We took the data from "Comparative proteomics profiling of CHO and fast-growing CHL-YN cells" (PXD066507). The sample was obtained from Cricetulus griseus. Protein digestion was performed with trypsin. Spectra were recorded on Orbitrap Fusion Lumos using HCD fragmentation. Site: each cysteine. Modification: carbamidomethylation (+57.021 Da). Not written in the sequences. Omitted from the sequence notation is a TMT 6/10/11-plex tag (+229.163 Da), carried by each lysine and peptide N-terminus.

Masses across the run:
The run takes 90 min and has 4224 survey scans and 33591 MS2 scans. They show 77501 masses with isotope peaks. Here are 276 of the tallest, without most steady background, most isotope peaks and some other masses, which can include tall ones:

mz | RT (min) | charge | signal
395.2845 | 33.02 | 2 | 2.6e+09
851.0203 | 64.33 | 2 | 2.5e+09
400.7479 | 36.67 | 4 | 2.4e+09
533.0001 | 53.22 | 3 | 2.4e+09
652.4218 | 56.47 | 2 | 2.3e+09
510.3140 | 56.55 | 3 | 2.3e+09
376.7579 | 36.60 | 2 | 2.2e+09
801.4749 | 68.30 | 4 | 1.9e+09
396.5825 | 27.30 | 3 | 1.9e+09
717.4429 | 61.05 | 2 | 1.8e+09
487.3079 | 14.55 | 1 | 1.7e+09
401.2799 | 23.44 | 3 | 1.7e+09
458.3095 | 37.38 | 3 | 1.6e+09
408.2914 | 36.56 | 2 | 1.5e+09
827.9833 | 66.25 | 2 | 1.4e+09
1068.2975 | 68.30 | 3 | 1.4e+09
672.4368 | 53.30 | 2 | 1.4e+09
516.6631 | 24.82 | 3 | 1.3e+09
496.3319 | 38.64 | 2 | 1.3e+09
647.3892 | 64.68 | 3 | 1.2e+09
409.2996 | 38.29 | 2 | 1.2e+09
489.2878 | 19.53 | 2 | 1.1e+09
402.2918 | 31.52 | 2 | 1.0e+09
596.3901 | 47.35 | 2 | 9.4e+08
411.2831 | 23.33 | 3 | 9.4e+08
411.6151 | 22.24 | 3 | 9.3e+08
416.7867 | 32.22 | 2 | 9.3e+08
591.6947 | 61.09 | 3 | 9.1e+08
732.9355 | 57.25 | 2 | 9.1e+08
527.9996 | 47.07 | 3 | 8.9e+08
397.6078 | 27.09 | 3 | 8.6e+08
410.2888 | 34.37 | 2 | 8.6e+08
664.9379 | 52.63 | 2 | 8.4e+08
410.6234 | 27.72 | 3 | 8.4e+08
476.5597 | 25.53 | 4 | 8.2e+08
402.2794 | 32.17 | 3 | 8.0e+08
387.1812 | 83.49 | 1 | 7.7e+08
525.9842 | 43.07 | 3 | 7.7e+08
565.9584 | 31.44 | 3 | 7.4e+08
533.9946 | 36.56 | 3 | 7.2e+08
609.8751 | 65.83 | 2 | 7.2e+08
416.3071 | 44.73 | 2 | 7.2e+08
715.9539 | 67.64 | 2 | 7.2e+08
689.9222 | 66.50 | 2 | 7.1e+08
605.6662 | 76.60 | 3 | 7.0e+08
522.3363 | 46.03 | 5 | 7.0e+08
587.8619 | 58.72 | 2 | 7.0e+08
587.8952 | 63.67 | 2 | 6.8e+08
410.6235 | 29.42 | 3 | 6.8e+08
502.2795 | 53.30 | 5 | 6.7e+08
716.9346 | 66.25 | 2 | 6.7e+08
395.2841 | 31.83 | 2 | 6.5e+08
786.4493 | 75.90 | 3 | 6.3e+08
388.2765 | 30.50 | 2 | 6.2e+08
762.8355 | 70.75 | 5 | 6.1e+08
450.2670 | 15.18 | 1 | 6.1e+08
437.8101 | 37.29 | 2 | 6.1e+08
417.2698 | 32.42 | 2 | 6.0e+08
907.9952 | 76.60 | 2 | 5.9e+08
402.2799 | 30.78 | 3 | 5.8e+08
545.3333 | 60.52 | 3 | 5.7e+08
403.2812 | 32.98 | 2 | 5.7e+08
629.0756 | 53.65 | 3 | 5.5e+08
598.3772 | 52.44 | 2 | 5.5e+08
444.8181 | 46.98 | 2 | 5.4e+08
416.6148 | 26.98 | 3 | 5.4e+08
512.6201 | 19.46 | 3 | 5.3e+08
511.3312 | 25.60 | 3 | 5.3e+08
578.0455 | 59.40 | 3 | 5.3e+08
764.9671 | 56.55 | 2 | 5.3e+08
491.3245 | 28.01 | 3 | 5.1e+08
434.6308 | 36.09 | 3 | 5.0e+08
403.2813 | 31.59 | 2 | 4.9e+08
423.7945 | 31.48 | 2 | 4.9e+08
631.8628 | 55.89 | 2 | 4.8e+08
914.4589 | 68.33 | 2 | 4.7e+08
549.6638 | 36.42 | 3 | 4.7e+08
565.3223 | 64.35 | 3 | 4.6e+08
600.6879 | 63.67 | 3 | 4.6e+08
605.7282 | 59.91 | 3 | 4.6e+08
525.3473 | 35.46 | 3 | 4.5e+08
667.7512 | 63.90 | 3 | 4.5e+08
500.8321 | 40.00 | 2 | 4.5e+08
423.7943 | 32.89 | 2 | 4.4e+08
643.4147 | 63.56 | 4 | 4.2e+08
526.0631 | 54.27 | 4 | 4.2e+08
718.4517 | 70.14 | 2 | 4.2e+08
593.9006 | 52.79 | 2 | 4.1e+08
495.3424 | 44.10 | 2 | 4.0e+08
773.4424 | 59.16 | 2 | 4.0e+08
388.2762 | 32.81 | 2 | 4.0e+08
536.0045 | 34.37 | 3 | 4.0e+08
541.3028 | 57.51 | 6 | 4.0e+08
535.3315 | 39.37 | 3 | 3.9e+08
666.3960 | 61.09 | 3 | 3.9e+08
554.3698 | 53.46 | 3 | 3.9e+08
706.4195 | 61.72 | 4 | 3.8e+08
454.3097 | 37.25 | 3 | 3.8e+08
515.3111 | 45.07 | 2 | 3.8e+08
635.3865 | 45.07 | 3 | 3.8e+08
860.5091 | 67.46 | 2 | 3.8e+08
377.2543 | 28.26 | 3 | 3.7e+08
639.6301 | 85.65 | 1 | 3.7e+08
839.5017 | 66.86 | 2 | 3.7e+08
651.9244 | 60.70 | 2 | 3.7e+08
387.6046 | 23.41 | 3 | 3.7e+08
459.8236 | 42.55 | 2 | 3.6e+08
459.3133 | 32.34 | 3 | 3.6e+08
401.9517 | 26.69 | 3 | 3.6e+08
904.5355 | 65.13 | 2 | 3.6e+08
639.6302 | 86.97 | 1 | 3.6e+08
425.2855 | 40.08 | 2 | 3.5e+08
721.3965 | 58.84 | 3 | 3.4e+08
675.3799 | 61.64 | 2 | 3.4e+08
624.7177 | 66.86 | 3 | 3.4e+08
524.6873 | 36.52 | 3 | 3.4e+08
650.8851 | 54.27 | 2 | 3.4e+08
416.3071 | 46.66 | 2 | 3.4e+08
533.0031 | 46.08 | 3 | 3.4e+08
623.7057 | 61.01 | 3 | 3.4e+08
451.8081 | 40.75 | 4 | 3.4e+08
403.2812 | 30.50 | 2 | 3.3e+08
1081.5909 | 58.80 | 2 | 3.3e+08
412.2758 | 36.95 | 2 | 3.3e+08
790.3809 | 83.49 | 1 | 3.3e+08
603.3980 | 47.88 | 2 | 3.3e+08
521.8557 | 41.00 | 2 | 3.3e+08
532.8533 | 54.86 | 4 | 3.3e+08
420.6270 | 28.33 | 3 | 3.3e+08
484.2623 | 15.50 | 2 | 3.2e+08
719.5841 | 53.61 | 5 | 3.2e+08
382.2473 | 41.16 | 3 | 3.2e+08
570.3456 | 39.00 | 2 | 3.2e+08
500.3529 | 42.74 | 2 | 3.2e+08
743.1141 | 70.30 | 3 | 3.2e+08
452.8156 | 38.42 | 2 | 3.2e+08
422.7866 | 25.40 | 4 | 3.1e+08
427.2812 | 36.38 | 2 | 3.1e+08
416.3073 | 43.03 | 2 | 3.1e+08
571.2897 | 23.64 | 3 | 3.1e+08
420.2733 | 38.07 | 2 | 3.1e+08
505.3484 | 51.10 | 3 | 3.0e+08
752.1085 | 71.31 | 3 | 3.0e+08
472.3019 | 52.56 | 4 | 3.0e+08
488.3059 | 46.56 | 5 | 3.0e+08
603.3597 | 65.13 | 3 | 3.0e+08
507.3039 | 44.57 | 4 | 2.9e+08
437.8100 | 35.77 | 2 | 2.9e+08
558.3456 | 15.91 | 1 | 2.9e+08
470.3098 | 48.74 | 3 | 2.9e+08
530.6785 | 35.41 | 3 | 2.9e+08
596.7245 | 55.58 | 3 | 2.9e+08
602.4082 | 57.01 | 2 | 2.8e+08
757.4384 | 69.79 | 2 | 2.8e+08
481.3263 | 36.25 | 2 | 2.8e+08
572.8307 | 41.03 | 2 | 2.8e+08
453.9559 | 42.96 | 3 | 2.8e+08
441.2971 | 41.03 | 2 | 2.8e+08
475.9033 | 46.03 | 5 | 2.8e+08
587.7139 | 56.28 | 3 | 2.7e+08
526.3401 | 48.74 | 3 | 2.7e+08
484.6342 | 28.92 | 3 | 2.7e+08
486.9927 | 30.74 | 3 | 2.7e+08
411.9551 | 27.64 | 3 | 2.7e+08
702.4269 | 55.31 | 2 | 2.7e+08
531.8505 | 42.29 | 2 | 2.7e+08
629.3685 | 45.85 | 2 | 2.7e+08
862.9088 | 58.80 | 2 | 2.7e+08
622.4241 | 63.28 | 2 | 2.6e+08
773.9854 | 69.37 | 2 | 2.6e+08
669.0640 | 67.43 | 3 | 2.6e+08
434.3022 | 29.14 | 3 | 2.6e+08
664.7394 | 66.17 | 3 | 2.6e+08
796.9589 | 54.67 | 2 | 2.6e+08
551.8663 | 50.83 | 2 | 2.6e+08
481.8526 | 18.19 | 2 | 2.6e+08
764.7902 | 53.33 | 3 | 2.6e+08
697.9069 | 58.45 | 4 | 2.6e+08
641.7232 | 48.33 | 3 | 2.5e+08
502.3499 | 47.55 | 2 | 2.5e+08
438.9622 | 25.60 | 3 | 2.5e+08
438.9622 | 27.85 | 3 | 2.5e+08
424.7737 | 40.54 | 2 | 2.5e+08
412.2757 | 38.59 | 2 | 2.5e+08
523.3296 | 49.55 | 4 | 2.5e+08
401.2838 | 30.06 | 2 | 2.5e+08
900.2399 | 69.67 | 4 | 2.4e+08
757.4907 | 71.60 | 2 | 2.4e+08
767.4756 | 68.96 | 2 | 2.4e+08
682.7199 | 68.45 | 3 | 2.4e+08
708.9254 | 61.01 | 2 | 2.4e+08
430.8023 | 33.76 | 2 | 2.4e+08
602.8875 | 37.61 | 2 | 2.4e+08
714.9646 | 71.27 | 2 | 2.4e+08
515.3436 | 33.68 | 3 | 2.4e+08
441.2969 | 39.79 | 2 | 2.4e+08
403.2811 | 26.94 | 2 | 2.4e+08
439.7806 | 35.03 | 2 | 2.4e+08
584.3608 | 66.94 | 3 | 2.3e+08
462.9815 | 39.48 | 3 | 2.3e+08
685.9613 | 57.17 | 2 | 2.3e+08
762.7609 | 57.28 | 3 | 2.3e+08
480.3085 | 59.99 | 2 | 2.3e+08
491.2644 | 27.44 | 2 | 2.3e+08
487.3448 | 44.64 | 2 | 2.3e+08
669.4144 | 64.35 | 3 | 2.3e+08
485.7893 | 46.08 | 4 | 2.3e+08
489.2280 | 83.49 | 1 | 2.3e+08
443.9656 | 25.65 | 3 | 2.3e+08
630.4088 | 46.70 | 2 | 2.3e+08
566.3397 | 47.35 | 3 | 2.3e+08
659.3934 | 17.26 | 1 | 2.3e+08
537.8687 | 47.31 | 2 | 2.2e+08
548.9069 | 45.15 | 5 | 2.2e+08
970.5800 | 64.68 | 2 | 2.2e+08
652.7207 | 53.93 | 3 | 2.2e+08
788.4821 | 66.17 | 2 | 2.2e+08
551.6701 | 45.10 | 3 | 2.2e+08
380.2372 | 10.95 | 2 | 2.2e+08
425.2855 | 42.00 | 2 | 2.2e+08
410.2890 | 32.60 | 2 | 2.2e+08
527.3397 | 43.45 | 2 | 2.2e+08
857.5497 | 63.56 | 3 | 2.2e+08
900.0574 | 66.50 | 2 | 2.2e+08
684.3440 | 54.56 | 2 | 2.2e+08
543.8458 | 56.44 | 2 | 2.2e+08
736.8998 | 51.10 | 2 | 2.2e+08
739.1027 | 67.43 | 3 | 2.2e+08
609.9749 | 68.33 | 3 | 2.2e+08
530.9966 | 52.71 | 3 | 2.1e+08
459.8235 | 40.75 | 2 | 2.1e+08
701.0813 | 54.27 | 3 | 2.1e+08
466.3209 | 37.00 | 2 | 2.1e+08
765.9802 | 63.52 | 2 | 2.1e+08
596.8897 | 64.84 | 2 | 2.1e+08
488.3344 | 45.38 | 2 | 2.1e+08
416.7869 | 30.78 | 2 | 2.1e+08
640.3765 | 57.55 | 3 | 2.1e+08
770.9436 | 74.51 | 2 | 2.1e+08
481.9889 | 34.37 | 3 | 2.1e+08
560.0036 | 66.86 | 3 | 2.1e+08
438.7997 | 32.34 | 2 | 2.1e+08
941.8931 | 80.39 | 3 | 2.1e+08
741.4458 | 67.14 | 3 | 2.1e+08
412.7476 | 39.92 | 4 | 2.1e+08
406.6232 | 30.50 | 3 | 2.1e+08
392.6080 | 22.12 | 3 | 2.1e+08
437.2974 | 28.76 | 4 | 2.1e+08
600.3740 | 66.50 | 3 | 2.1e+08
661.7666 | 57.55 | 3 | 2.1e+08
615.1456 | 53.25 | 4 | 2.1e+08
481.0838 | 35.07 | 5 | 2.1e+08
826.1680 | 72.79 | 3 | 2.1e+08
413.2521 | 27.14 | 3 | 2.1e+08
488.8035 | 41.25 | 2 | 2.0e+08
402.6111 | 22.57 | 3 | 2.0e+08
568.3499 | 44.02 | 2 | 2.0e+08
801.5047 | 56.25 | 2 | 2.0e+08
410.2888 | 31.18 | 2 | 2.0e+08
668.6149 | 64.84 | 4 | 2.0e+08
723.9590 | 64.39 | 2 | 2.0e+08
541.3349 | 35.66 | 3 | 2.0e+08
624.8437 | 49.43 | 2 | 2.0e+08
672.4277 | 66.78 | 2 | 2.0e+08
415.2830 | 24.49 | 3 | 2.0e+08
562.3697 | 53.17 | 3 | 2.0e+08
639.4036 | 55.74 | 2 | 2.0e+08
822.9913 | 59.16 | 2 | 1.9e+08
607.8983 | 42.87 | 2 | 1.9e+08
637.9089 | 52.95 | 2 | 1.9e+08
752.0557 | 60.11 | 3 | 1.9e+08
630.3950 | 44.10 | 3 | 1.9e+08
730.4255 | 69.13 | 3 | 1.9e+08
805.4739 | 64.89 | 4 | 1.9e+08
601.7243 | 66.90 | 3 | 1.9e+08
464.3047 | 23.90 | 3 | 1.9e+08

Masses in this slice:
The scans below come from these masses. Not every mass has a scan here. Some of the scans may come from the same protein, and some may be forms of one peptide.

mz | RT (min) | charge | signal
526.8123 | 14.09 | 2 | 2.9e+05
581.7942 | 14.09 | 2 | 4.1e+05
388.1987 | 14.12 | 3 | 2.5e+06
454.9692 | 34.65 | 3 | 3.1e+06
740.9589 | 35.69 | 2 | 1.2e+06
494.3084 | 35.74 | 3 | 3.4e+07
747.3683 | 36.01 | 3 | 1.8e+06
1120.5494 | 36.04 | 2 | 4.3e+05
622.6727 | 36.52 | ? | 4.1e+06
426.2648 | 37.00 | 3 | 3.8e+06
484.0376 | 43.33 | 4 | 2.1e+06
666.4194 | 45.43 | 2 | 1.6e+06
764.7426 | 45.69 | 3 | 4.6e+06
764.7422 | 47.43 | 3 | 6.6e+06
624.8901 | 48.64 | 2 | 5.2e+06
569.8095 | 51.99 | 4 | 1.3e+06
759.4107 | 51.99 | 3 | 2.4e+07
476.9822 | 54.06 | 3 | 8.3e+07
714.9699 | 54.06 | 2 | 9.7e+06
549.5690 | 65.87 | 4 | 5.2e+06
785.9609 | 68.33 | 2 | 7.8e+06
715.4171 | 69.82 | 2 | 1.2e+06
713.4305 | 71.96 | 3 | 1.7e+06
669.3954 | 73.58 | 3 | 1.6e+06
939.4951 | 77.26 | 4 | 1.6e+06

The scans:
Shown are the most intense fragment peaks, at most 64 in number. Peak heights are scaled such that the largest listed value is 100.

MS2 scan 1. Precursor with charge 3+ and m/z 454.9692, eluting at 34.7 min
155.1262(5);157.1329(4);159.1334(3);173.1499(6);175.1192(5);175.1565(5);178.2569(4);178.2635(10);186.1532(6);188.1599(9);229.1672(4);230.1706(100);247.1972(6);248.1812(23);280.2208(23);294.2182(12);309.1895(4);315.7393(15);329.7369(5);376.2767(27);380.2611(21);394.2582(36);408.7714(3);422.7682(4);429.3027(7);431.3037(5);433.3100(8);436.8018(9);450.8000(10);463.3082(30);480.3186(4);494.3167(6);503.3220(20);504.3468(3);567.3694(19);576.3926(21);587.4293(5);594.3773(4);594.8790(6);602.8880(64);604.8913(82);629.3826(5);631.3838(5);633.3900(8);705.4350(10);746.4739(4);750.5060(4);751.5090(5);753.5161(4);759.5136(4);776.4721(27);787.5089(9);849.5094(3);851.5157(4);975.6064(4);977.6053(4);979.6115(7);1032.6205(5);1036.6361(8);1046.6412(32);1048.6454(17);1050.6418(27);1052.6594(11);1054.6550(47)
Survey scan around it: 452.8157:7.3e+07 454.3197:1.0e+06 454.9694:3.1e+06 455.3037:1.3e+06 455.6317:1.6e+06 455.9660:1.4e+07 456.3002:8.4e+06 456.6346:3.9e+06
Identified fragments: nothing assigned
Candidate peptides: unidentified

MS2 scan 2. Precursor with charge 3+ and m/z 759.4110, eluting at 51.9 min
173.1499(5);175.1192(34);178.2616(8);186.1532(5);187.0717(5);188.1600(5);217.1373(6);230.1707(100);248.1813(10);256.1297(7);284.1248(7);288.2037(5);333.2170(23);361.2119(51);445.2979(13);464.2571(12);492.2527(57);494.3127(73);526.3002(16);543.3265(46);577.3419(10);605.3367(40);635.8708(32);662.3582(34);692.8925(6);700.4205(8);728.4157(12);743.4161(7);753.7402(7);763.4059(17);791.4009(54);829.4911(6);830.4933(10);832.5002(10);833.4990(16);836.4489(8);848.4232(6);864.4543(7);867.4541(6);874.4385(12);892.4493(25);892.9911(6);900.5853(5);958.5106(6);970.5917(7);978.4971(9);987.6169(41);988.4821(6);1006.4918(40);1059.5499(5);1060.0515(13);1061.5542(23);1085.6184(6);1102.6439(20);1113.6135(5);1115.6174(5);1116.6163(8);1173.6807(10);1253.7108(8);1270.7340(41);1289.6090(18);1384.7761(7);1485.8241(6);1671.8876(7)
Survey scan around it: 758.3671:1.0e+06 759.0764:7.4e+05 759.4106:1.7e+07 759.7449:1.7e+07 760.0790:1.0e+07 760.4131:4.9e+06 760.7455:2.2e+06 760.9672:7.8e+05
Identified fragments: y1 = 175.1192, y2 = 288.2037, y5 = 543.3265, y6 = 900.5853, y7 = 987.6169, y7^2 = 494.3127, y8 = 1102.6439, y9 = 1173.6807, y10 = 1270.7340, y10^2 = 635.8708, y11 = 1384.7761, y11^2 = 692.8925, y12 = 1485.8241, y12^2 = 743.4161, y14 = 1671.8876, y14^2 = 836.4489, y15^2 = 892.9911, y16^2 = 958.5106, b1 = 361.2119, b2 = 492.2527, b3 = 605.3367, b4 = 662.3582, b5 = 791.4009, b6 = 892.4493, b7 = 1006.4918, b10 = 1289.6090, b12^2 = 867.4541, y5-NH3 = 526.3002, y7-NH3 = 970.5917, y8-NH3 = 1085.6184, y10-NH3 = 1253.7108, b6-H2O = 874.4385, b7-H2O = 988.4821, a1 = 333.2170, a2 = 464.2571, a3 = 577.3419, a5 = 763.4059, a6 = 864.4543, a7 = 978.4971, parent-NH3^3 = 753.7402, internal-GE = 187.0717, internal-PGT = 256.1297, internal-PAD = 284.1248, internal-SK = 445.2979, internal-PADSK = 728.4157, intact tag = 230.1707
Candidate peptides: {"MMLGETNPADSKPGTIR": "near certain"}
Protein: Nucleoside diphosphate kinase (LOC100765627, G3HBD3)

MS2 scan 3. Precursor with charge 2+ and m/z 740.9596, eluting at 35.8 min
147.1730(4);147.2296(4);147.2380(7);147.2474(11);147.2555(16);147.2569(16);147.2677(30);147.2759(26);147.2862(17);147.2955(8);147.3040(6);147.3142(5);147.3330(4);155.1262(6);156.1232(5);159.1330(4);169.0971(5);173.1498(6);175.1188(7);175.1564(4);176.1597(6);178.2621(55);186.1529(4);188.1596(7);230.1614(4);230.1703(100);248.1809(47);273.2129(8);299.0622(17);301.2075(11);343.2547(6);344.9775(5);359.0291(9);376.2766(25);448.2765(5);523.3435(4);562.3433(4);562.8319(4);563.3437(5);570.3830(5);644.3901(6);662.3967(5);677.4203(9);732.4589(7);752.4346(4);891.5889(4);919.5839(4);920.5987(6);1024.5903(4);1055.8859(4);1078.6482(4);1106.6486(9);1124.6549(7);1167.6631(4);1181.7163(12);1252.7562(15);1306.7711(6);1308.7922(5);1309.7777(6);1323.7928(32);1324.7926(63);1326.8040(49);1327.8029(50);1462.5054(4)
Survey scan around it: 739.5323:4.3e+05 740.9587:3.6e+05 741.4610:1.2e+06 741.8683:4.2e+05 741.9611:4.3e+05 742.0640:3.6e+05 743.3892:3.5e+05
Identified fragments: y1 = 376.2766, y3 = 562.3433, b1 = 301.2075, b2 = 448.2765, b4 = 919.5839, a1 = 273.2129, a4 = 891.5889, intact tag = 230.1703
Candidate peptides: {"AFNKGEK": "likely"}
Protein: Integrin beta (Itgb1, G3HZ55), if the peptide is right

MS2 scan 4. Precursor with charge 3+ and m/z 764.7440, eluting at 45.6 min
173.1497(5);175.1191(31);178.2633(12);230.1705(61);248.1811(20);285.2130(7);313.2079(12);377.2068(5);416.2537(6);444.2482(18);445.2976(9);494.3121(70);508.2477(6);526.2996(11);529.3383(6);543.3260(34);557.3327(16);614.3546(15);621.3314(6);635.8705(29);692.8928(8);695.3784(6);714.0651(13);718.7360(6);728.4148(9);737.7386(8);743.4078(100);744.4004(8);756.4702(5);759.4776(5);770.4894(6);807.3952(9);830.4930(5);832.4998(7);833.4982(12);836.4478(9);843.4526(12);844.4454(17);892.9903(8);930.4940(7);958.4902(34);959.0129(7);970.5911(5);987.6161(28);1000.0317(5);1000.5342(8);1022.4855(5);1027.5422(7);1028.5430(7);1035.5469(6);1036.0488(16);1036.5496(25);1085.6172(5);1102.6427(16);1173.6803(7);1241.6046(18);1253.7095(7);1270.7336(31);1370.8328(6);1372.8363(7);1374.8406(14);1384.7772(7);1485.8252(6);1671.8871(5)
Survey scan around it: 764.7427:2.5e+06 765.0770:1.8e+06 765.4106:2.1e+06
Compared with scan 2, this peptide measures about 16.00 Da heavier. Shared peaks include that scan's y10, y10^2, y11, y11^2, y12, y14, y14^2 and y15^2. Shifted by that mass: scan 2's b1 to 377.2068, b2 to 508.2477, b3 to 621.3314, b5 to 807.3952, b7 to 1022.4855.
Identified fragments: y1 = 175.1191, y5 = 543.3260, y7 = 987.6161, y7^2 = 494.3121, y8 = 1102.6427, y9 = 1173.6803, y10 = 1270.7336, y10^2 = 635.8705, y11 = 1384.7772, y11^2 = 692.8928, y12 = 1485.8252, y14 = 1671.8871, y14^2 = 836.4478, y15^2 = 892.9903, b1 = 377.2068, b2 = 508.2477, b3 = 621.3314, b5 = 807.3952, b7 = 1022.4855, y5-NH3 = 526.2996, y7-NH3 = 970.5911, y8-NH3 = 1085.6172, y10-NH3 = 1253.7095, b2-CH4SO = 444.2482, b3-CH4SO = 557.3327, b4-CH4SO = 614.3546, b6-CH4SO = 844.4454, b7-CH4SO = 958.4902, b10-CH4SO = 1241.6046, parent-CH4SO^3 = 743.4078, internal-SK = 445.2976, internal-PADSK = 728.4148, intact tag = 230.1705
Candidate peptides: {"M[Oxidation]MLGETNPADSKPGTIR": "very likely"}
Protein: Nucleoside diphosphate kinase (LOC100765627, G3HBD3)

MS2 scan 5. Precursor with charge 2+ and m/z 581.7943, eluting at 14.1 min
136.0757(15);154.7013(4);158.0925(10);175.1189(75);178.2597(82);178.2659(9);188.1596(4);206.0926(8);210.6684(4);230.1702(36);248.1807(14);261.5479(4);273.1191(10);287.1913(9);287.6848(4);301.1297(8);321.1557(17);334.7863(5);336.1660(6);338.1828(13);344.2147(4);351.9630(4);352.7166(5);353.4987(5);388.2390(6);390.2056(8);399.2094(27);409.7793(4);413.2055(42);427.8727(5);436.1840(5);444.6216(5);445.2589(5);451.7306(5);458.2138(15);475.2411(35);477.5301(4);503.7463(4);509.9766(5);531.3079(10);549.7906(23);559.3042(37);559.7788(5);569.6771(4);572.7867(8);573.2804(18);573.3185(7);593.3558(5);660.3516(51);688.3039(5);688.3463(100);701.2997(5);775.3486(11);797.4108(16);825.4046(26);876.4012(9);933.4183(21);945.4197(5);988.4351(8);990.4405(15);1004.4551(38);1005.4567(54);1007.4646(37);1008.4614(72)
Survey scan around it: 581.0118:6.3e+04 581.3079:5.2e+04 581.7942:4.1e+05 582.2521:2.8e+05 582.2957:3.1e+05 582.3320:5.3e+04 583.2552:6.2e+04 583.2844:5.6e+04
Identified fragments: y1 = 175.1189, y2 = 338.1828, y3 = 475.2411, y6 = 775.3486, y7 = 876.4012, b1 = 287.1913, b2 = 388.2390, b3 = 445.2589, b4 = 559.3042, b5 = 688.3463, b6 = 825.4046, b6^2 = 413.2055, y1-NH3 = 158.0925, y2-NH3 = 321.1557, y3-NH3 = 458.2138, y5-NH3 = 701.2997, a4 = 531.3079, a5 = 660.3516, a6 = 797.4108, parent-H2O^2 = 572.7867, parent-NH3^2 = 573.2804, internal-TGN = 273.1191, internal-HY = 301.1297, immonium Y = 136.0757, intact tag = 230.1702
Candidate peptides: {"GTGNEHYR": "near certain"}
Protein: NEDD8 ultimate buster 1 (Nub1, A0A8C2MF37)

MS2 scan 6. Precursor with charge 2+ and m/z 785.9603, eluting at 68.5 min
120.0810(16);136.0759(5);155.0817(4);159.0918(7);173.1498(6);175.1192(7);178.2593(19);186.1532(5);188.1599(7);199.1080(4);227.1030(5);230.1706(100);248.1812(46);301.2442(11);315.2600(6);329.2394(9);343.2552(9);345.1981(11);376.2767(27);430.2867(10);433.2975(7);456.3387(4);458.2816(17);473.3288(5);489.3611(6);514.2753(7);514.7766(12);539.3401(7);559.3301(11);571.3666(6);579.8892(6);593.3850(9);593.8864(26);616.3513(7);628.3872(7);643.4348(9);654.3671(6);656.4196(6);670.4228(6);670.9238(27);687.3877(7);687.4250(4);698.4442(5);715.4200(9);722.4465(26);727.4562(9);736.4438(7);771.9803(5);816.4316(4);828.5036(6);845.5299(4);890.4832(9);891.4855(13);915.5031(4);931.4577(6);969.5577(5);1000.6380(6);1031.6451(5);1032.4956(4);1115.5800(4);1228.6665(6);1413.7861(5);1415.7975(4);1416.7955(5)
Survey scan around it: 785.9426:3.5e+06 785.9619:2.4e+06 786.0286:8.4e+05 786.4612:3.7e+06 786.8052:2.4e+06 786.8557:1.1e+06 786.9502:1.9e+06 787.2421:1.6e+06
Identified fragments: y1 = 175.1192, y8 = 915.5031, y10 = 1115.5800, y11 = 1228.6665, b1 = 343.2552, b2 = 456.3387, b4 = 656.4196, b5 = 727.4562, a1 = 315.2600, intact tag = 230.1706
Candidate peptides: {"LLAEALNQVSQR": "very likely"}
Protein: protein kinase C (Prkcd, A0A9J7F2F1)

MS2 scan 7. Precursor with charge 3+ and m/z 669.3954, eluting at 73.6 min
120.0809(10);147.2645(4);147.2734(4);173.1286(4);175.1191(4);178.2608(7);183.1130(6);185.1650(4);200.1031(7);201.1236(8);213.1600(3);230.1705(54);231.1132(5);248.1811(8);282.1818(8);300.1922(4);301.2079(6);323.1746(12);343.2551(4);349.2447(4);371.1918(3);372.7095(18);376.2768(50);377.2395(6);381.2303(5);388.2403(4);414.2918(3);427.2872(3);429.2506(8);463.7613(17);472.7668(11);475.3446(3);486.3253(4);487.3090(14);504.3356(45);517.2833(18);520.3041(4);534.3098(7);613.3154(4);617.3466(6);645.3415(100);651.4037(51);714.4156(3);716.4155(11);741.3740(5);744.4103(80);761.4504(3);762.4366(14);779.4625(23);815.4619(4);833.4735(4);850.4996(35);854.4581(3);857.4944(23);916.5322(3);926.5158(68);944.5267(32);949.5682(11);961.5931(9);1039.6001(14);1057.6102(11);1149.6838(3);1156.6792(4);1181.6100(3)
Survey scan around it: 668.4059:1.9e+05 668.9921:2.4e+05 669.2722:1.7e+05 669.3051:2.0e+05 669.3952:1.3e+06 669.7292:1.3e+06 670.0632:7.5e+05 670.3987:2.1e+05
Identified fragments: y1 = 376.2768, y2 = 504.3356, y3 = 651.4037, y4 = 779.4625, y5 = 850.4996, y6 = 949.5682, y8 = 1149.6838, b1 = 301.2079, b2 = 388.2403, b3 = 517.2833, b4 = 645.3415, b5 = 744.4103, b6 = 857.4944, b7 = 944.5267, b8 = 1057.6102, b9 = 1156.6792, y2-H2O = 486.3253, y2-NH3 = 487.3090, y4-H2O = 761.4504, y4-NH3 = 762.4366, y5-NH3 = 833.4735, b7-H2O = 926.5158, b8-H2O = 1039.6001, a4 = 617.3466, a5 = 716.4155, a7 = 916.5322, internal-LS-CO = 173.1286, internal-LS-H2O = 183.1130, internal-VL-CO = 185.1650, internal-AQ = 200.1031, internal-LS = 201.1236, internal-VL = 213.1600, internal-VLS-H2O = 282.1818, internal-VLS = 300.1922, immonium F = 120.0809, intact tag = 230.1705
Candidate peptides: {"ASEQVLSLVAQFQK": "near certain"}
Protein: Malonyl-CoA decarboxylase, mitochondrial (Mlycd, A0A3L7HTW1)

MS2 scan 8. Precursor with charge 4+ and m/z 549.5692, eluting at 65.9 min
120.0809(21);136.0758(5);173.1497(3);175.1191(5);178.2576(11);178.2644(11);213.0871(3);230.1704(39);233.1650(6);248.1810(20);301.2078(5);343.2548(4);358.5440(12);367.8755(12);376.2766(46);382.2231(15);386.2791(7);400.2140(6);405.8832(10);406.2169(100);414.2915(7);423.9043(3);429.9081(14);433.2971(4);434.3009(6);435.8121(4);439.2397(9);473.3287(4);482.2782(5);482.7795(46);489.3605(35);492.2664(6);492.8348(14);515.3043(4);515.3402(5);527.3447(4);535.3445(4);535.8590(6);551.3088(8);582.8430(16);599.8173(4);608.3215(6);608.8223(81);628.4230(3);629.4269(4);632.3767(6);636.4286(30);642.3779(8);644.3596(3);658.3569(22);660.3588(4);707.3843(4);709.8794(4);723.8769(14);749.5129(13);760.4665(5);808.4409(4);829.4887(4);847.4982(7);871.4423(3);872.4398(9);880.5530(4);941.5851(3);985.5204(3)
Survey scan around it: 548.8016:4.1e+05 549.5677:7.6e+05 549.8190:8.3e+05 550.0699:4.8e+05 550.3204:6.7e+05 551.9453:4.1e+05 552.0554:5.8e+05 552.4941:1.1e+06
Identified fragments: y1 = 376.2766, y2 = 489.3605, y3 = 636.4286, y4 = 749.5129, y5 = 880.5530, b2 = 492.2664, b4^2 = 482.7795, b5^2 = 551.3088, b5^3 = 367.8755, b6^2 = 608.8223, b6^3 = 406.2169, b7^2 = 658.3569, b7^3 = 439.2397, b8^2 = 723.8769, b6-H2O^2 = 599.8173, immonium F = 120.0809, intact tag = 230.1704
Candidate peptides: {"FDKDHDVMLFLK": "near certain"}
Protein: Ubiquitin carboxyl-terminal hydrolase 7 (Usp7, A0A8C2MFA7)

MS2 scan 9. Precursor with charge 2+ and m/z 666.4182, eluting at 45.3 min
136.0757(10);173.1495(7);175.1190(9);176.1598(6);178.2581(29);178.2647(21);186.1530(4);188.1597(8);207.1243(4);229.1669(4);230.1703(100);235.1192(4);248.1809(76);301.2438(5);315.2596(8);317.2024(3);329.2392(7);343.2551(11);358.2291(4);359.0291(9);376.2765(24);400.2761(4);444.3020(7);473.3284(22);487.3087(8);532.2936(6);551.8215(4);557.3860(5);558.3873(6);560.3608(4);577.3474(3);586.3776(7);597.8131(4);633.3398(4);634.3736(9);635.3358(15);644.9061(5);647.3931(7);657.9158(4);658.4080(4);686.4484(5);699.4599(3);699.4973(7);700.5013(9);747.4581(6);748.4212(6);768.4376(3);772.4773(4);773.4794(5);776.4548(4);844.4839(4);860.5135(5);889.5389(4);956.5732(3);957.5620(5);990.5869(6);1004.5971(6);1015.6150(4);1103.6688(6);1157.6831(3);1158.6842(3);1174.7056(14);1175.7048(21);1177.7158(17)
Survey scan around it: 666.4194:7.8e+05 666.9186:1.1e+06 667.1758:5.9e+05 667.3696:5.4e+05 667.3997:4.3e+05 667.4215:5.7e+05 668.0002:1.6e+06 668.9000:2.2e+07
Identified fragments: y1 = 376.2765, y2 = 473.3284, y3 = 560.3608, y4 = 647.3931, b1 = 343.2551, b2 = 444.3020, b3 = 557.3860, b5 = 772.4773, a1 = 315.2596, intact tag = 230.1703
Candidate peptides: {"LTIQSSPK": "near certain"}
Protein: Coagulation factor XIII A chain (F13a1, A0A8C2MT06)

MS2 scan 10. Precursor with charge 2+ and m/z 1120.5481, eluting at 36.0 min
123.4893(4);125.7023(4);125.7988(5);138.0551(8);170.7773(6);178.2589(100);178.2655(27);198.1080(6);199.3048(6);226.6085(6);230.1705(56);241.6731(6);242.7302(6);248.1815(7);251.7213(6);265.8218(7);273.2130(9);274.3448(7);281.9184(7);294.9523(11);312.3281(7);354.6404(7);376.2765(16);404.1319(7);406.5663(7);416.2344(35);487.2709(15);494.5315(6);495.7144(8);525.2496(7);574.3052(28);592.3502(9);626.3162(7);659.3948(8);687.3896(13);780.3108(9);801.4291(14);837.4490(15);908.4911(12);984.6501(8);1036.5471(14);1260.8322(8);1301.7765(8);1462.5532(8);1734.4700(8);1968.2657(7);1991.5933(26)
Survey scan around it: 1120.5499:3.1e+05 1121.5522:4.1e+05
Identified fragments: y1 = 376.2765, y3 = 592.3502, y6 = 837.4490, y7 = 908.4911, y9 = 1036.5471, b2 = 416.2344, b3 = 487.2709, b4 = 574.3052, b5 = 687.3896, b6 = 801.4291, a1 = 273.2130, a5 = 659.3948, intact tag = 230.1705
Candidate peptides: {"ADASLNNCEGAAGSTSEK": "near certain"}
Protein: AN1-type zinc finger protein 5 (Zfand5, G3IGW8)

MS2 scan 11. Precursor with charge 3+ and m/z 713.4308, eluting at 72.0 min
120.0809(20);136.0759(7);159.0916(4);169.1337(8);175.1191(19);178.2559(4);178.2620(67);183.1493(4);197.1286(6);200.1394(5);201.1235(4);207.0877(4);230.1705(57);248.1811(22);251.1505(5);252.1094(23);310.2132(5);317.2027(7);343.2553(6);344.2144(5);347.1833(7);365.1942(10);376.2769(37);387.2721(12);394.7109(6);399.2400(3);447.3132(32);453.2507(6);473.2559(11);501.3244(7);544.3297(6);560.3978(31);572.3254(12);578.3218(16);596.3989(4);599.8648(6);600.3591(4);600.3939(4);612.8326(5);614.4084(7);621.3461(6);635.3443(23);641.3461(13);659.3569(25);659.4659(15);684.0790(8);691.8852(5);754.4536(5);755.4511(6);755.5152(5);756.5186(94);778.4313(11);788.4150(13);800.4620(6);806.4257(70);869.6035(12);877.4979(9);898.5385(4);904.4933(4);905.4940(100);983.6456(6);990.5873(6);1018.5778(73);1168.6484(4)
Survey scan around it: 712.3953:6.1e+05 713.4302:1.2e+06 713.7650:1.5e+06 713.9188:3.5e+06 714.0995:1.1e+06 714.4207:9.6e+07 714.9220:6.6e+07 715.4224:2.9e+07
Identified fragments: y1 = 376.2769, y2 = 447.3132, y3 = 560.3978, y4 = 659.4659, y5 = 756.5186, y6 = 869.6035, y7 = 983.6456, b1 = 344.2144, b2 = 473.2559, b3 = 572.3254, b4 = 659.3569, b5 = 806.4257, b6 = 905.4940, b7 = 1018.5778, b8^2 = 578.3218, b9^2 = 635.3443, b10^2 = 691.8852, b4-H2O = 641.3461, b5-H2O = 788.4150, a3 = 544.3297, a5 = 778.4313, a6 = 877.4979, a7 = 990.5873, internal-PV-CO = 169.1337, internal-PV = 197.1286, internal-IH = 251.1505, internal-HN = 252.1094, internal-LPV = 310.2132, internal-IHN = 365.1942, immonium F = 120.0809, intact tag = 230.1705
Candidate peptides: {"NEVSFVIHNLPVLAK": "near certain"}
Protein: Selenide, water dikinase 1 (Sephs1, G3GVQ8)

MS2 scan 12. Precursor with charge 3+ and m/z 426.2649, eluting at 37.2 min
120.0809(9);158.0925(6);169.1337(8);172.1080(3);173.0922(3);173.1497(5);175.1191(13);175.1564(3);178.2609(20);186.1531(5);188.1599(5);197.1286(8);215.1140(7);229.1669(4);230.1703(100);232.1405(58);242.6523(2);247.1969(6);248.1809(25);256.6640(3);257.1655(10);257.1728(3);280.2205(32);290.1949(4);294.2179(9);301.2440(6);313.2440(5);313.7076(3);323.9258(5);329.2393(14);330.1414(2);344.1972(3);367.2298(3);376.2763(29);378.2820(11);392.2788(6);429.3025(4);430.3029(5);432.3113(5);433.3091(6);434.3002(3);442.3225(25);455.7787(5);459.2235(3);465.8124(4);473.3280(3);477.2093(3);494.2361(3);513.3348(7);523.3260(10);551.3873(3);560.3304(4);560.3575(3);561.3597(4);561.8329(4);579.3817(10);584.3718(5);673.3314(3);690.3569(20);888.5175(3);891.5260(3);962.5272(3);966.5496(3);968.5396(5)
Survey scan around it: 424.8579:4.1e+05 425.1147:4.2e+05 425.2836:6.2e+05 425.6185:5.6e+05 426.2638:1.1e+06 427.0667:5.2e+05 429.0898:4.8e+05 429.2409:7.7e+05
Identified fragments: y1 = 175.1191, y2 = 232.1405, y4 = 494.2361, y6 = 690.3569, b1^2 = 294.2179, b3^2 = 392.2788, b4^2 = 465.8124, b5^2 = 523.3260, y1-NH3 = 158.0925, y2-NH3 = 215.1140, y3-NH3 = 330.1414, y4-NH3 = 477.2093, y6-NH3 = 673.3314, internal-PVF = 344.1972, internal-PVFD = 459.2235, immonium F = 120.0809, intact tag = 230.1703
Candidate peptides: {"KPVFDGR": "near certain"}
Protein: Protein argonaute-2 (Ago2, A0A9J7GUR3)

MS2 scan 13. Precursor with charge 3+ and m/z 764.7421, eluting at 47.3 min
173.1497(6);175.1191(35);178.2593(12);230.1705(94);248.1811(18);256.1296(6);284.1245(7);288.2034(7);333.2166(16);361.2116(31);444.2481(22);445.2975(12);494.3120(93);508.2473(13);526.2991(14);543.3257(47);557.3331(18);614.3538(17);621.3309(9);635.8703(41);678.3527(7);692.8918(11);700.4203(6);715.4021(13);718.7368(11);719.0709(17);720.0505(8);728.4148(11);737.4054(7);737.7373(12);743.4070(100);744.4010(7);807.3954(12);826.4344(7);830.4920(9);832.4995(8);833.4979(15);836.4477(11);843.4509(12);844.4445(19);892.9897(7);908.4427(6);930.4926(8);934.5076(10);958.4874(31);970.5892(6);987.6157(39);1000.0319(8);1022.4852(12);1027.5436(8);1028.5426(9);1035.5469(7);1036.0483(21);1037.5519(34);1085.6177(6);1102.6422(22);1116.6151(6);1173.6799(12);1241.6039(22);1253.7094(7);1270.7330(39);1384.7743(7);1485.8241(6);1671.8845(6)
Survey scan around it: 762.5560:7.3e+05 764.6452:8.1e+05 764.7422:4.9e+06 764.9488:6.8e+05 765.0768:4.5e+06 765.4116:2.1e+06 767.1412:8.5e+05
Same precursor as scan 4, but 2 min later. A modification may sit on another residue here, which would move the fragments between the two sites. The peaks in common include that scan's y10, y10^2, y11, y11^2, y12, y14, y14^2 and y15^2.
Identified fragments: y1 = 175.1191, y2 = 288.2034, y5 = 543.3257, y7 = 987.6157, y7^2 = 494.3120, y8 = 1102.6422, y9 = 1173.6799, y10 = 1270.7330, y10^2 = 635.8703, y11 = 1384.7743, y11^2 = 692.8918, y12 = 1485.8241, y14 = 1671.8845, y14^2 = 836.4477, y15^2 = 892.9897, b1 = 361.2116, b2 = 508.2473, b3 = 621.3309, b4 = 678.3527, b5 = 807.3954, b6 = 908.4427, b7 = 1022.4852, y5-NH3 = 526.2991, y7-NH3 = 970.5892, y8-NH3 = 1085.6177, y10-NH3 = 1253.7094, b2-CH4SO = 444.2481, b3-CH4SO = 557.3331, b4-CH4SO = 614.3538, b6-CH4SO = 844.4445, b7-CH4SO = 958.4874, b10-CH4SO = 1241.6039, a1 = 333.2166, parent-CH4SO^3 = 743.4070, internal-PGT = 256.1296, internal-PAD = 284.1245, internal-SK = 445.2975, internal-PADSK = 728.4148, intact tag = 230.1705
Candidate peptides: {"MM[Oxidation]LGETNPADSKPGTIR": "very likely"}
Protein: Nucleoside diphosphate kinase (LOC100765627, G3HBD3)

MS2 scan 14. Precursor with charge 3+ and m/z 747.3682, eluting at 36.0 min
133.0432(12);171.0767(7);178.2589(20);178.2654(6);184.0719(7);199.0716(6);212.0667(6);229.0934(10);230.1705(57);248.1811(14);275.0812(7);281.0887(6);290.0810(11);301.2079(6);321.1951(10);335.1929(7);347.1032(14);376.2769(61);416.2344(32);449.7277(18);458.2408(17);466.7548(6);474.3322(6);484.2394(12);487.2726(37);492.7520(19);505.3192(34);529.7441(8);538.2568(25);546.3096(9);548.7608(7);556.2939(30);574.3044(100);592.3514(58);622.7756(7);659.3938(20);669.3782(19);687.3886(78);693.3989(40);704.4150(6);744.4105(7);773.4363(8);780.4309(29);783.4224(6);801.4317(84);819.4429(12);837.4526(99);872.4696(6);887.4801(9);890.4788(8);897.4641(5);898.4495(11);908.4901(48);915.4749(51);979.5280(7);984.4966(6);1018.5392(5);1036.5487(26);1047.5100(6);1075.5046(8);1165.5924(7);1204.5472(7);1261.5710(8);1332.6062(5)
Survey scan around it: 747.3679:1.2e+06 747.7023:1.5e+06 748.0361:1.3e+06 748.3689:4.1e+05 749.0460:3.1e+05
The same neutral mass as scan 10, in a different charge state and at about the same time. Shared peaks include that scan's b4, b5, b6, y1, y3, y6, y7 and y9.
Identified fragments: y1 = 376.2769, y2 = 505.3192, y3 = 592.3514, y4 = 693.3989, y5 = 780.4309, y6 = 837.4526, y7 = 908.4901, y8 = 979.5280, y9 = 1036.5487, y10 = 1165.5924, b1 = 301.2079, b2 = 416.2344, b3 = 487.2726, b4 = 574.3044, b5 = 687.3886, b6 = 801.4317, b7 = 915.4749, b8 = 1075.5046, b9 = 1204.5472, b10 = 1261.5710, b11 = 1332.6062, y6-H2O = 819.4429, y7-H2O = 890.4788, y9-H2O = 1018.5392, b4-H2O = 556.2939, b5-H2O = 669.3782, b6-H2O = 783.4224, b7-H2O = 897.4641, b7-NH3 = 898.4495, a4 = 546.3096, a5 = 659.3938, a6 = 773.4363, a7 = 887.4801, a8 = 1047.5100, internal-NN = 229.0934, internal-NC = 275.0812, internal-CE = 290.0810, internal-CEG = 347.1032, immonium C(cam) = 133.0432, intact tag = 230.1705
Candidate peptides: {"ADASLNNCEGAAGSTSEK": "near certain"}
Protein: AN1-type zinc finger protein 5 (Zfand5, G3IGW8)

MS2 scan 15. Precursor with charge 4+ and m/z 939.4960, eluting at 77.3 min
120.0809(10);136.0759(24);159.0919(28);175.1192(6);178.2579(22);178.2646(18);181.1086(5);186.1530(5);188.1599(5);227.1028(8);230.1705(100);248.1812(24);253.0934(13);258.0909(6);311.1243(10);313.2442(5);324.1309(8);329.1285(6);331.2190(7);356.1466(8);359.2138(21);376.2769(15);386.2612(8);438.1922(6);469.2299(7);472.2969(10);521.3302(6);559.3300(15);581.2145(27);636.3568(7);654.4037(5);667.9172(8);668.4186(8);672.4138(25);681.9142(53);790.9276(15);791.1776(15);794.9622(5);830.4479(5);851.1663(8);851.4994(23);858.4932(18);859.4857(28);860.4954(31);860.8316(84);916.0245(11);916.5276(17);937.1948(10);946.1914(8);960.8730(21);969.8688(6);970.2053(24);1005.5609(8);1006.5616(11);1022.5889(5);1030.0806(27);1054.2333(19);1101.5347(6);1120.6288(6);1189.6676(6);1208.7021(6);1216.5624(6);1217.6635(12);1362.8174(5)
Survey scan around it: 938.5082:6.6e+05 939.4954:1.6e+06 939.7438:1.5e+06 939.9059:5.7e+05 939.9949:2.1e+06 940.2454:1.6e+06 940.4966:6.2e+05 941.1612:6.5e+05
Identified fragments: y2 = 311.1243, b1 = 359.2138, b2 = 472.2969, b3 = 559.3300, b4 = 672.4138, b5 = 858.4932, b6 = 1005.5609, b7 = 1362.8174, b7^2 = 681.9142, b9^2 = 794.9622, b10^2 = 859.4857, b11^2 = 916.0245, b13^2 = 1030.0806, b15^3 = 860.4954, b17^3 = 946.1914, b18^3 = 969.8688, b4-H2O = 654.4037, a1 = 331.2190, internal-AHD = 324.1309, internal-PCA = 329.1285, internal-PEE = 356.1466, internal-PEEL = 469.2299, internal-PCAHD = 581.2145, internal-DYK = 636.3568, immonium F = 120.0809, immonium Y = 136.0759, immonium W = 159.0919, intact tag = 230.1705, b15^3 M+1 = 860.8316, b11^2 M+1 = 916.5276
Candidate peptides: {"EISLWFKPEELIDYKPCAHDWVYE": "near certain"}
Protein: Nucleoside diphosphate kinase (LOC100765627, G3HBD3)

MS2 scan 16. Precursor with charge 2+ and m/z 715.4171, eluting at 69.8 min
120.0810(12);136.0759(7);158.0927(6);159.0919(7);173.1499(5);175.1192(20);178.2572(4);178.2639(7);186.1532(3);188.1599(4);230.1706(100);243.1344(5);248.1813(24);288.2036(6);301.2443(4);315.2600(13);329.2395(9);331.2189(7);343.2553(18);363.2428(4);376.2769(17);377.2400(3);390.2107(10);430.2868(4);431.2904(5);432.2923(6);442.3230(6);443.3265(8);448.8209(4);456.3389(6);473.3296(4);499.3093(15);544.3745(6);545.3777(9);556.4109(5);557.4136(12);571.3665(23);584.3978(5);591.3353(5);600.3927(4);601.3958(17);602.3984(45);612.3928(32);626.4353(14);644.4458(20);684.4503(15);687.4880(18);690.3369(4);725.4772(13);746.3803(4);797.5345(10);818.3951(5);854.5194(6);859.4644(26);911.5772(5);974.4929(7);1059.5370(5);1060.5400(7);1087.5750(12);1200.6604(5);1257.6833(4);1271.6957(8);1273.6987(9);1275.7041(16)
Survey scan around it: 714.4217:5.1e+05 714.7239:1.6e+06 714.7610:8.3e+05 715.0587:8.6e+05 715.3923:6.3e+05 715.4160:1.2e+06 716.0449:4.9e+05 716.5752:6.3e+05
Identified fragments: y1 = 175.1192, y4 = 390.2107, y7 = 746.3803, y8 = 859.4644, y9 = 974.4929, y10 = 1087.5750, b1 = 343.2553, b2 = 456.3389, b3 = 571.3665, b4 = 684.4503, b5 = 797.5345, b6 = 911.5772, y1-NH3 = 158.0927, a1 = 315.2600, intact tag = 230.1706
Candidate peptides: {"LLDLLNEGSAR": "near certain"}
Protein: Kinesin-like protein (Kif22, A0A061IGS4)

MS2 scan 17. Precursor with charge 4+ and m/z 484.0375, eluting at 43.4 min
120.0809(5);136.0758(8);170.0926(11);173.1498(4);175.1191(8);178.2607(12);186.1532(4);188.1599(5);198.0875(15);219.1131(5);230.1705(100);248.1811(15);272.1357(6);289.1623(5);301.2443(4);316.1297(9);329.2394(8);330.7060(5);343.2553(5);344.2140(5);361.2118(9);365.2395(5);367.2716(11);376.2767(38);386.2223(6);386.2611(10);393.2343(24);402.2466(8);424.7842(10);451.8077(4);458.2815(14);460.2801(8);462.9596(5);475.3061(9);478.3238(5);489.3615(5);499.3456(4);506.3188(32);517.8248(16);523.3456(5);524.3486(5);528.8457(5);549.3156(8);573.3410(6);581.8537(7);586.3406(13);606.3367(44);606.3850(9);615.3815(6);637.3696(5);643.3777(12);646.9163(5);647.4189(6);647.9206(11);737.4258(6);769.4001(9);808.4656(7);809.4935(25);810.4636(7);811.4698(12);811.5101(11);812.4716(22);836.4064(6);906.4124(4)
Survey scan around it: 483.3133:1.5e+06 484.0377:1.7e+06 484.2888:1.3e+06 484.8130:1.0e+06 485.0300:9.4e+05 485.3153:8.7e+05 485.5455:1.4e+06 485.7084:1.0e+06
Identified fragments: y1 = 376.2767, y2^2 = 367.2716, y3^2 = 424.7842, y4^2 = 517.8248, y5^2 = 581.8537, b1 = 393.2343, b2 = 506.3188, b3 = 643.3777, b4^2 = 386.2223, y5-NH3^2 = 573.3410, y6-NH3^2 = 637.3696, a1 = 365.2395, a2 = 478.3238, a3 = 615.3815, immonium Y = 136.0758, intact tag = 230.1705
Candidate peptides: {"YLHQQWDKK": "near certain"}
Protein: DET1- and DDB1-associated protein 1 (Dda1, A0A9J7JAW8)

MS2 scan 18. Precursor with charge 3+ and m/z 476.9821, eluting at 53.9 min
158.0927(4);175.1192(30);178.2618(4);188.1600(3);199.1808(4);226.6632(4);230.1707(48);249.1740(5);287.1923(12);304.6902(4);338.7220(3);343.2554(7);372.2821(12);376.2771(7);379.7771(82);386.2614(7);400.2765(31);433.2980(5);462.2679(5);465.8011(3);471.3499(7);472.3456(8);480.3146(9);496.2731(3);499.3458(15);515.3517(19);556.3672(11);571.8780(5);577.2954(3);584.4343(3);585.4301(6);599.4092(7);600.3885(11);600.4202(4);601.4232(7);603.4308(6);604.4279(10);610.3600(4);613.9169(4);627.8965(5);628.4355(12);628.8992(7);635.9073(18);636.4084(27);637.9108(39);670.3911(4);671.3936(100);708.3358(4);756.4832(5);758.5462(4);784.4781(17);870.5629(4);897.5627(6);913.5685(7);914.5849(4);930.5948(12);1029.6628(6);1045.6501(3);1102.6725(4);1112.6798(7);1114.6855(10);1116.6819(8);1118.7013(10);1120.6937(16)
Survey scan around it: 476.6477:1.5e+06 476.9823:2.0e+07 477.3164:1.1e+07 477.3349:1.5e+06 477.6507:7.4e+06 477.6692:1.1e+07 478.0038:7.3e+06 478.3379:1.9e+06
Identified fragments: y1 = 175.1192, y4 = 758.5462, y4^2 = 379.7771, y6 = 930.5948, y6^2 = 465.8011, y7 = 1029.6628, y8^2 = 571.8780, b1 = 287.1923, b2 = 400.2765, b3 = 499.3458, b4 = 556.3672, b5 = 671.3936, b6 = 784.4781, b7 = 897.5627, y1-NH3 = 158.0927, y2-NH3 = 515.3517, y3-NH3 = 628.4355, y6-NH3 = 913.5685, a2 = 372.2821, a3 = 471.3499, a6 = 756.4832, internal-IIK = 584.4343, intact tag = 230.1707
Candidate peptides: {"GLVGDIIKR": "near certain"}
Protein: Nucleoside diphosphate kinase (LOC100765627, G3HBD3)

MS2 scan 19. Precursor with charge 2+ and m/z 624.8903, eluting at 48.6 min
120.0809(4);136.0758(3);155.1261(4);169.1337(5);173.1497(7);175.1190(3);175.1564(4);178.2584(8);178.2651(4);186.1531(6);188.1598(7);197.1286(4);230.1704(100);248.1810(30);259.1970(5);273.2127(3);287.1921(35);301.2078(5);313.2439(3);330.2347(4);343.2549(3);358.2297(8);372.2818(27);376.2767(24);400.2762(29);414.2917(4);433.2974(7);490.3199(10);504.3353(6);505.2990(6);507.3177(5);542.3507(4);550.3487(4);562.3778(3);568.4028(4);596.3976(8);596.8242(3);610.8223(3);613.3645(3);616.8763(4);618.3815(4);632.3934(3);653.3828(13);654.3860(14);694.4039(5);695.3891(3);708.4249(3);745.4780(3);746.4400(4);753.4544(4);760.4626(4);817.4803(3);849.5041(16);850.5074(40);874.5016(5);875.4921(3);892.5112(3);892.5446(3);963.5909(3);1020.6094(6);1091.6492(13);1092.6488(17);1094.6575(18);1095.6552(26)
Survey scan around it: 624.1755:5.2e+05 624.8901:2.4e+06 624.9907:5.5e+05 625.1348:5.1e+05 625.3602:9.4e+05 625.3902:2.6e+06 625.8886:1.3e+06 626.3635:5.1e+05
Identified fragments: y1 = 376.2767, y2 = 490.3199, y3 = 653.3828, y5 = 849.5041, b1 = 287.1921, b2 = 400.2762, b4 = 596.3976, a1 = 259.1970, a2 = 372.2818, a4 = 568.4028, immonium Y = 136.0758, intact tag = 230.1704
Candidate peptides: {"GLPVYNK": "near certain"}
Protein: DET1- and DDB1-associated protein 1 (Dda1, A0A9J7JAW8)
Likely also present: QFLQAGK/2 at m/z 625.39, with y2 = 433.2974, y3 = 504.3353, b2 = 505.2990, b3 = 618.3815, y4 = 632.3934, y5 = 745.4780, b4 = 746.4400, b5 = 817.4803, b6 = 874.5016, y6 = 892.5446

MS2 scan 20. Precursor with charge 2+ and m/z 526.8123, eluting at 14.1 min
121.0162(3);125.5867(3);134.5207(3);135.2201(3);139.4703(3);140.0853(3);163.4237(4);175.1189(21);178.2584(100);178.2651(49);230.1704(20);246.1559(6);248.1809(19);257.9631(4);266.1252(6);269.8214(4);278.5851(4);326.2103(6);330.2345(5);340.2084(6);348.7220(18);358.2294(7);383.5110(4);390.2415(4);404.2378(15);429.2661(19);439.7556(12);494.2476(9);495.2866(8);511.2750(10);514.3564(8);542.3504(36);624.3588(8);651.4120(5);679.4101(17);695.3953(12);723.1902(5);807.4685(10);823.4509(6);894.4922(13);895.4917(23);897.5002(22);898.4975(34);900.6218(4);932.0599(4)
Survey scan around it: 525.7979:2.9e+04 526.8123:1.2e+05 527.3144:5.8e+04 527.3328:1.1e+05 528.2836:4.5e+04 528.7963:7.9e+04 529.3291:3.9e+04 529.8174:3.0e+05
Identified fragments: y1 = 175.1189, y2 = 246.1559, y4 = 511.2750, y5 = 624.3588, y6 = 695.3953, b1 = 358.2294, b2 = 429.2661, b3 = 542.3504, b4 = 679.4101, b4^2 = 340.2084, b5 = 807.4685, b5^2 = 404.2378, b6^2 = 439.7556, y4-NH3 = 494.2476, a1 = 330.2345, a3 = 514.3564, a4 = 651.4120, intact tag = 230.1704
Candidate peptides: {"QALHQAR": "near certain"}
Protein: NEDD8 ultimate buster 1 (Nub1, A0A8C2MF37)

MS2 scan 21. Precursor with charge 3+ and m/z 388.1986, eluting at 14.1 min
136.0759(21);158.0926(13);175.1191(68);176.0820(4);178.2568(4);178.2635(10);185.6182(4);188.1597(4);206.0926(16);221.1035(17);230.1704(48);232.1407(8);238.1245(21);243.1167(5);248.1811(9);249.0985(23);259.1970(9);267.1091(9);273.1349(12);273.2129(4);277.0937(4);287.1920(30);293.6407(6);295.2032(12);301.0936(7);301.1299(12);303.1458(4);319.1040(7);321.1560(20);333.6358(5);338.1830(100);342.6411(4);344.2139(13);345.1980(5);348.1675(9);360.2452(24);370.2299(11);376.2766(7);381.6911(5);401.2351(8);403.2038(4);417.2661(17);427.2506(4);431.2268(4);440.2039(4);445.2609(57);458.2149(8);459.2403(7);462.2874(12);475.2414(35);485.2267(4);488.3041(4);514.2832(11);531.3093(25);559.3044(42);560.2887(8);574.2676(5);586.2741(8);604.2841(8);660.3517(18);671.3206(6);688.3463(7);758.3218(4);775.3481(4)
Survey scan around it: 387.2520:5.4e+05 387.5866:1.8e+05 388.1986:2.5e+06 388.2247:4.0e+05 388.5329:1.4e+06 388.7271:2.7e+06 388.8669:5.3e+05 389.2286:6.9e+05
Same neutral mass as scan 5, at another charge and at about the same time. Shared peaks include that scan's b1, b3, b4, b5, y1, y2, y3 and y6.
Identified fragments: y1 = 175.1191, y2 = 338.1830, y3 = 475.2414, y3^2 = 238.1245, y4 = 604.2841, y6 = 775.3481, b1 = 287.1920, b3 = 445.2609, b4 = 559.3044, b5 = 688.3463, y1-NH3 = 158.0926, y2-NH3 = 321.1560, y3-NH3 = 458.2149, y4-H2O = 586.2741, y4-H2O^2 = 293.6407, y6-NH3 = 758.3218, b2-H2O = 370.2299, b3-H2O = 427.2506, b5-NH3 = 671.3206, a1 = 259.1970, a2 = 360.2452, a3 = 417.2661, a4 = 531.3093, a5 = 660.3517, internal-EH-H2O = 249.0985, internal-EH = 267.1091, internal-HY-CO = 273.1349, internal-HY = 301.1299, immonium Y = 136.0759, intact tag = 230.1704
Candidate peptides: {"GTGNEHYR": "near certain"}
Protein: NEDD8 ultimate buster 1 (Nub1, A0A8C2MF37)

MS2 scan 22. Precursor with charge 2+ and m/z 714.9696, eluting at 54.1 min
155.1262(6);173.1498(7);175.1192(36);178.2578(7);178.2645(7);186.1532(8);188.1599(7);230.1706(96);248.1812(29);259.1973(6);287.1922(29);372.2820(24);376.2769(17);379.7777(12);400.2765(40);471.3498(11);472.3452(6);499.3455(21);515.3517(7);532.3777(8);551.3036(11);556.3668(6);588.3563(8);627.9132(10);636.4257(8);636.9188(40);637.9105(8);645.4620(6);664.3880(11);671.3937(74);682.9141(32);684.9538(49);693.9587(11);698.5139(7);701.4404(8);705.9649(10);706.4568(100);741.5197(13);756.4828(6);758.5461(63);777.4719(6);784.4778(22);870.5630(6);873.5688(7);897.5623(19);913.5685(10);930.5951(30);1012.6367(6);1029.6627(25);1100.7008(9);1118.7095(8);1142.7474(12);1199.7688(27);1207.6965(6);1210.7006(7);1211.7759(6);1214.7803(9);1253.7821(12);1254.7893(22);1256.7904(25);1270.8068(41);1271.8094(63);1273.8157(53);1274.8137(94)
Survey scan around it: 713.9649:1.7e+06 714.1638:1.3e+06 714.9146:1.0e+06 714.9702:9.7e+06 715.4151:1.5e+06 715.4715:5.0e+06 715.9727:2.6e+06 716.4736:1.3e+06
Same neutral mass as scan 18, at another charge and at about the same time. Shared peaks include scan 18's b5, b6, b7, y1, y4, y4^2, y6 and y7.
Identified fragments: y1 = 175.1192, y2 = 532.3777, y3 = 645.4620, y4 = 758.5461, y4^2 = 379.7777, y5 = 873.5688, y6 = 930.5951, y7 = 1029.6627, y8 = 1142.7474, b1 = 287.1922, b2 = 400.2765, b3 = 499.3455, b4 = 556.3668, b5 = 671.3937, b6 = 784.4778, b7 = 897.5623, b8^2 = 627.9132, y2-NH3 = 515.3517, y4-NH3 = 741.5197, y6-NH3 = 913.5685, y7-NH3 = 1012.6367, a1 = 259.1973, a2 = 372.2820, a3 = 471.3498, a6 = 756.4828, parent-H2O^2 = 705.9649, parent-NH3^2 = 706.4568, intact tag = 230.1706
Candidate peptides: {"GLVGDIIKR": "near certain"}
Protein: Nucleoside diphosphate kinase (LOC100765627, G3HBD3)

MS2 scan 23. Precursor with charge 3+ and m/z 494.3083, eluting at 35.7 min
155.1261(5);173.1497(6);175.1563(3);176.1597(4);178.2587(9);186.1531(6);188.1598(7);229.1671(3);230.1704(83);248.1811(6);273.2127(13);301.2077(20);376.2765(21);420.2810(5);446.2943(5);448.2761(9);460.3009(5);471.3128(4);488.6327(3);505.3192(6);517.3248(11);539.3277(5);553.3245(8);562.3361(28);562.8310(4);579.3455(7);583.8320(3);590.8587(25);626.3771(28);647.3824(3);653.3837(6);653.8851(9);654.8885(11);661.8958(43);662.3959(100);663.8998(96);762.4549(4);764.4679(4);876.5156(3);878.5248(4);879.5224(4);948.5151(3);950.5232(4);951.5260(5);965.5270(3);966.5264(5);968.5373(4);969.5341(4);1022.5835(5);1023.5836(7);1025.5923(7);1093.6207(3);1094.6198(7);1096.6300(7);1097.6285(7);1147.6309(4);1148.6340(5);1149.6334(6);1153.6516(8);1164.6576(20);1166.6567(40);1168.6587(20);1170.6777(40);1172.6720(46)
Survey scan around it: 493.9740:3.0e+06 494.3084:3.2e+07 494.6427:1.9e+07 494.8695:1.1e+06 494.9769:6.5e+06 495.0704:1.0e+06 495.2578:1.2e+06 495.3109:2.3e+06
Identified fragments: y1 = 376.2765, y2 = 505.3192, y3 = 562.3361, y5^2 = 517.3248, y6^2 = 590.8587, b1 = 301.2077, b2 = 448.2761, b6^2 = 553.3245, a1 = 273.2127, a2 = 420.2810, parent-NH3^3 = 488.6327, intact tag = 230.1704
Candidate peptides: {"AFNKGEK": "near certain"}
Protein: Integrin beta (Itgb1, G3HZ55)

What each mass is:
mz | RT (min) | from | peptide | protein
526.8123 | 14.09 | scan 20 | QALHQAR | Nub1
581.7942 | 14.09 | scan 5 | GTGNEHYR | Nub1
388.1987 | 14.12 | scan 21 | GTGNEHYR | Nub1
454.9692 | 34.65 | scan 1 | no label | -
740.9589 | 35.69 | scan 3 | AFNKGEK (uncertain) | Itgb1, if the peptide is right
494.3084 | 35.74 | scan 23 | AFNKGEK | Itgb1
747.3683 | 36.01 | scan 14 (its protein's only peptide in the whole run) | ADASLNNCEGAAGSTSEK | Zfand5 (rests on one peptide)
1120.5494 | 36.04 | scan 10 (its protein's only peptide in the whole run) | ADASLNNCEGAAGSTSEK | Zfand5 (rests on one peptide)
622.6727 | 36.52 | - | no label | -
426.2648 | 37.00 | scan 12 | KPVFDGR | Ago2
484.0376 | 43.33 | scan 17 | YLHQQWDKK | Dda1
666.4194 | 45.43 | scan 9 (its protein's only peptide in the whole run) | LTIQSSPK | F13a1 (rests on one peptide)
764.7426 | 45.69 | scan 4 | M[Oxidation]MLGETNPADSKPGTIR | Nucleoside diphosphate kinase (G3HBD3)
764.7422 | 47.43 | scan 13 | MM[Oxidation]LGETNPADSKPGTIR | Nucleoside diphosphate kinase (G3HBD3)
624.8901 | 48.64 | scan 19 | GLPVYNK | Dda1
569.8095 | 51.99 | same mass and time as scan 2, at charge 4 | MMLGETNPADSKPGTIR | Nucleoside diphosphate kinase (G3HBD3)
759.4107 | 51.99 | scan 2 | MMLGETNPADSKPGTIR | Nucleoside diphosphate kinase (G3HBD3)
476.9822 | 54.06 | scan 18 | GLVGDIIKR | Nucleoside diphosphate kinase (G3HBD3)
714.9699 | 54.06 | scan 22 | GLVGDIIKR | Nucleoside diphosphate kinase (G3HBD3)
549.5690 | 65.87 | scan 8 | FDKDHDVMLFLK | Usp7
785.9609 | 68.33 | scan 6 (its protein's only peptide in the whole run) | LLAEALNQVSQR | Prkcd (rests on one peptide)
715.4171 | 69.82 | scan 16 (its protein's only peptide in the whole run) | LLDLLNEGSAR | Kif22 (rests on one peptide)
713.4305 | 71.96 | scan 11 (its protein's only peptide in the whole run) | NEVSFVIHNLPVLAK | Sephs1 (rests on one peptide)
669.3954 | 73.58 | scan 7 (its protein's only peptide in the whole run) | ASEQVLSLVAQFQK | Mlycd (rests on one peptide)
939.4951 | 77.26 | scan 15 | EISLWFKPEELIDYKPCAHDWVYE | Nucleoside diphosphate kinase (G3HBD3)

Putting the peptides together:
- Scans 2, 4, 13, 15, 18 and 22: 3 peptides of Nucleoside diphosphate kinase (LOC100765627, G3HBD3). These scans cover residues 19-27, 89-105 and 129-152 of its 152 residues.
- Scans 5, 20 and 21: 2 peptides of NEDD8 ultimate buster 1 (Nub1, A0A8C2MF37). These scans cover residues 95-102 and 472-478 of its 636 residues.
- Scans 17 and 19: 2 peptides of DET1- and DDB1-associated protein 1 (Dda1, A0A9J7JAW8). These scans cover residues 47-53 and 98-106 of its 142 residues.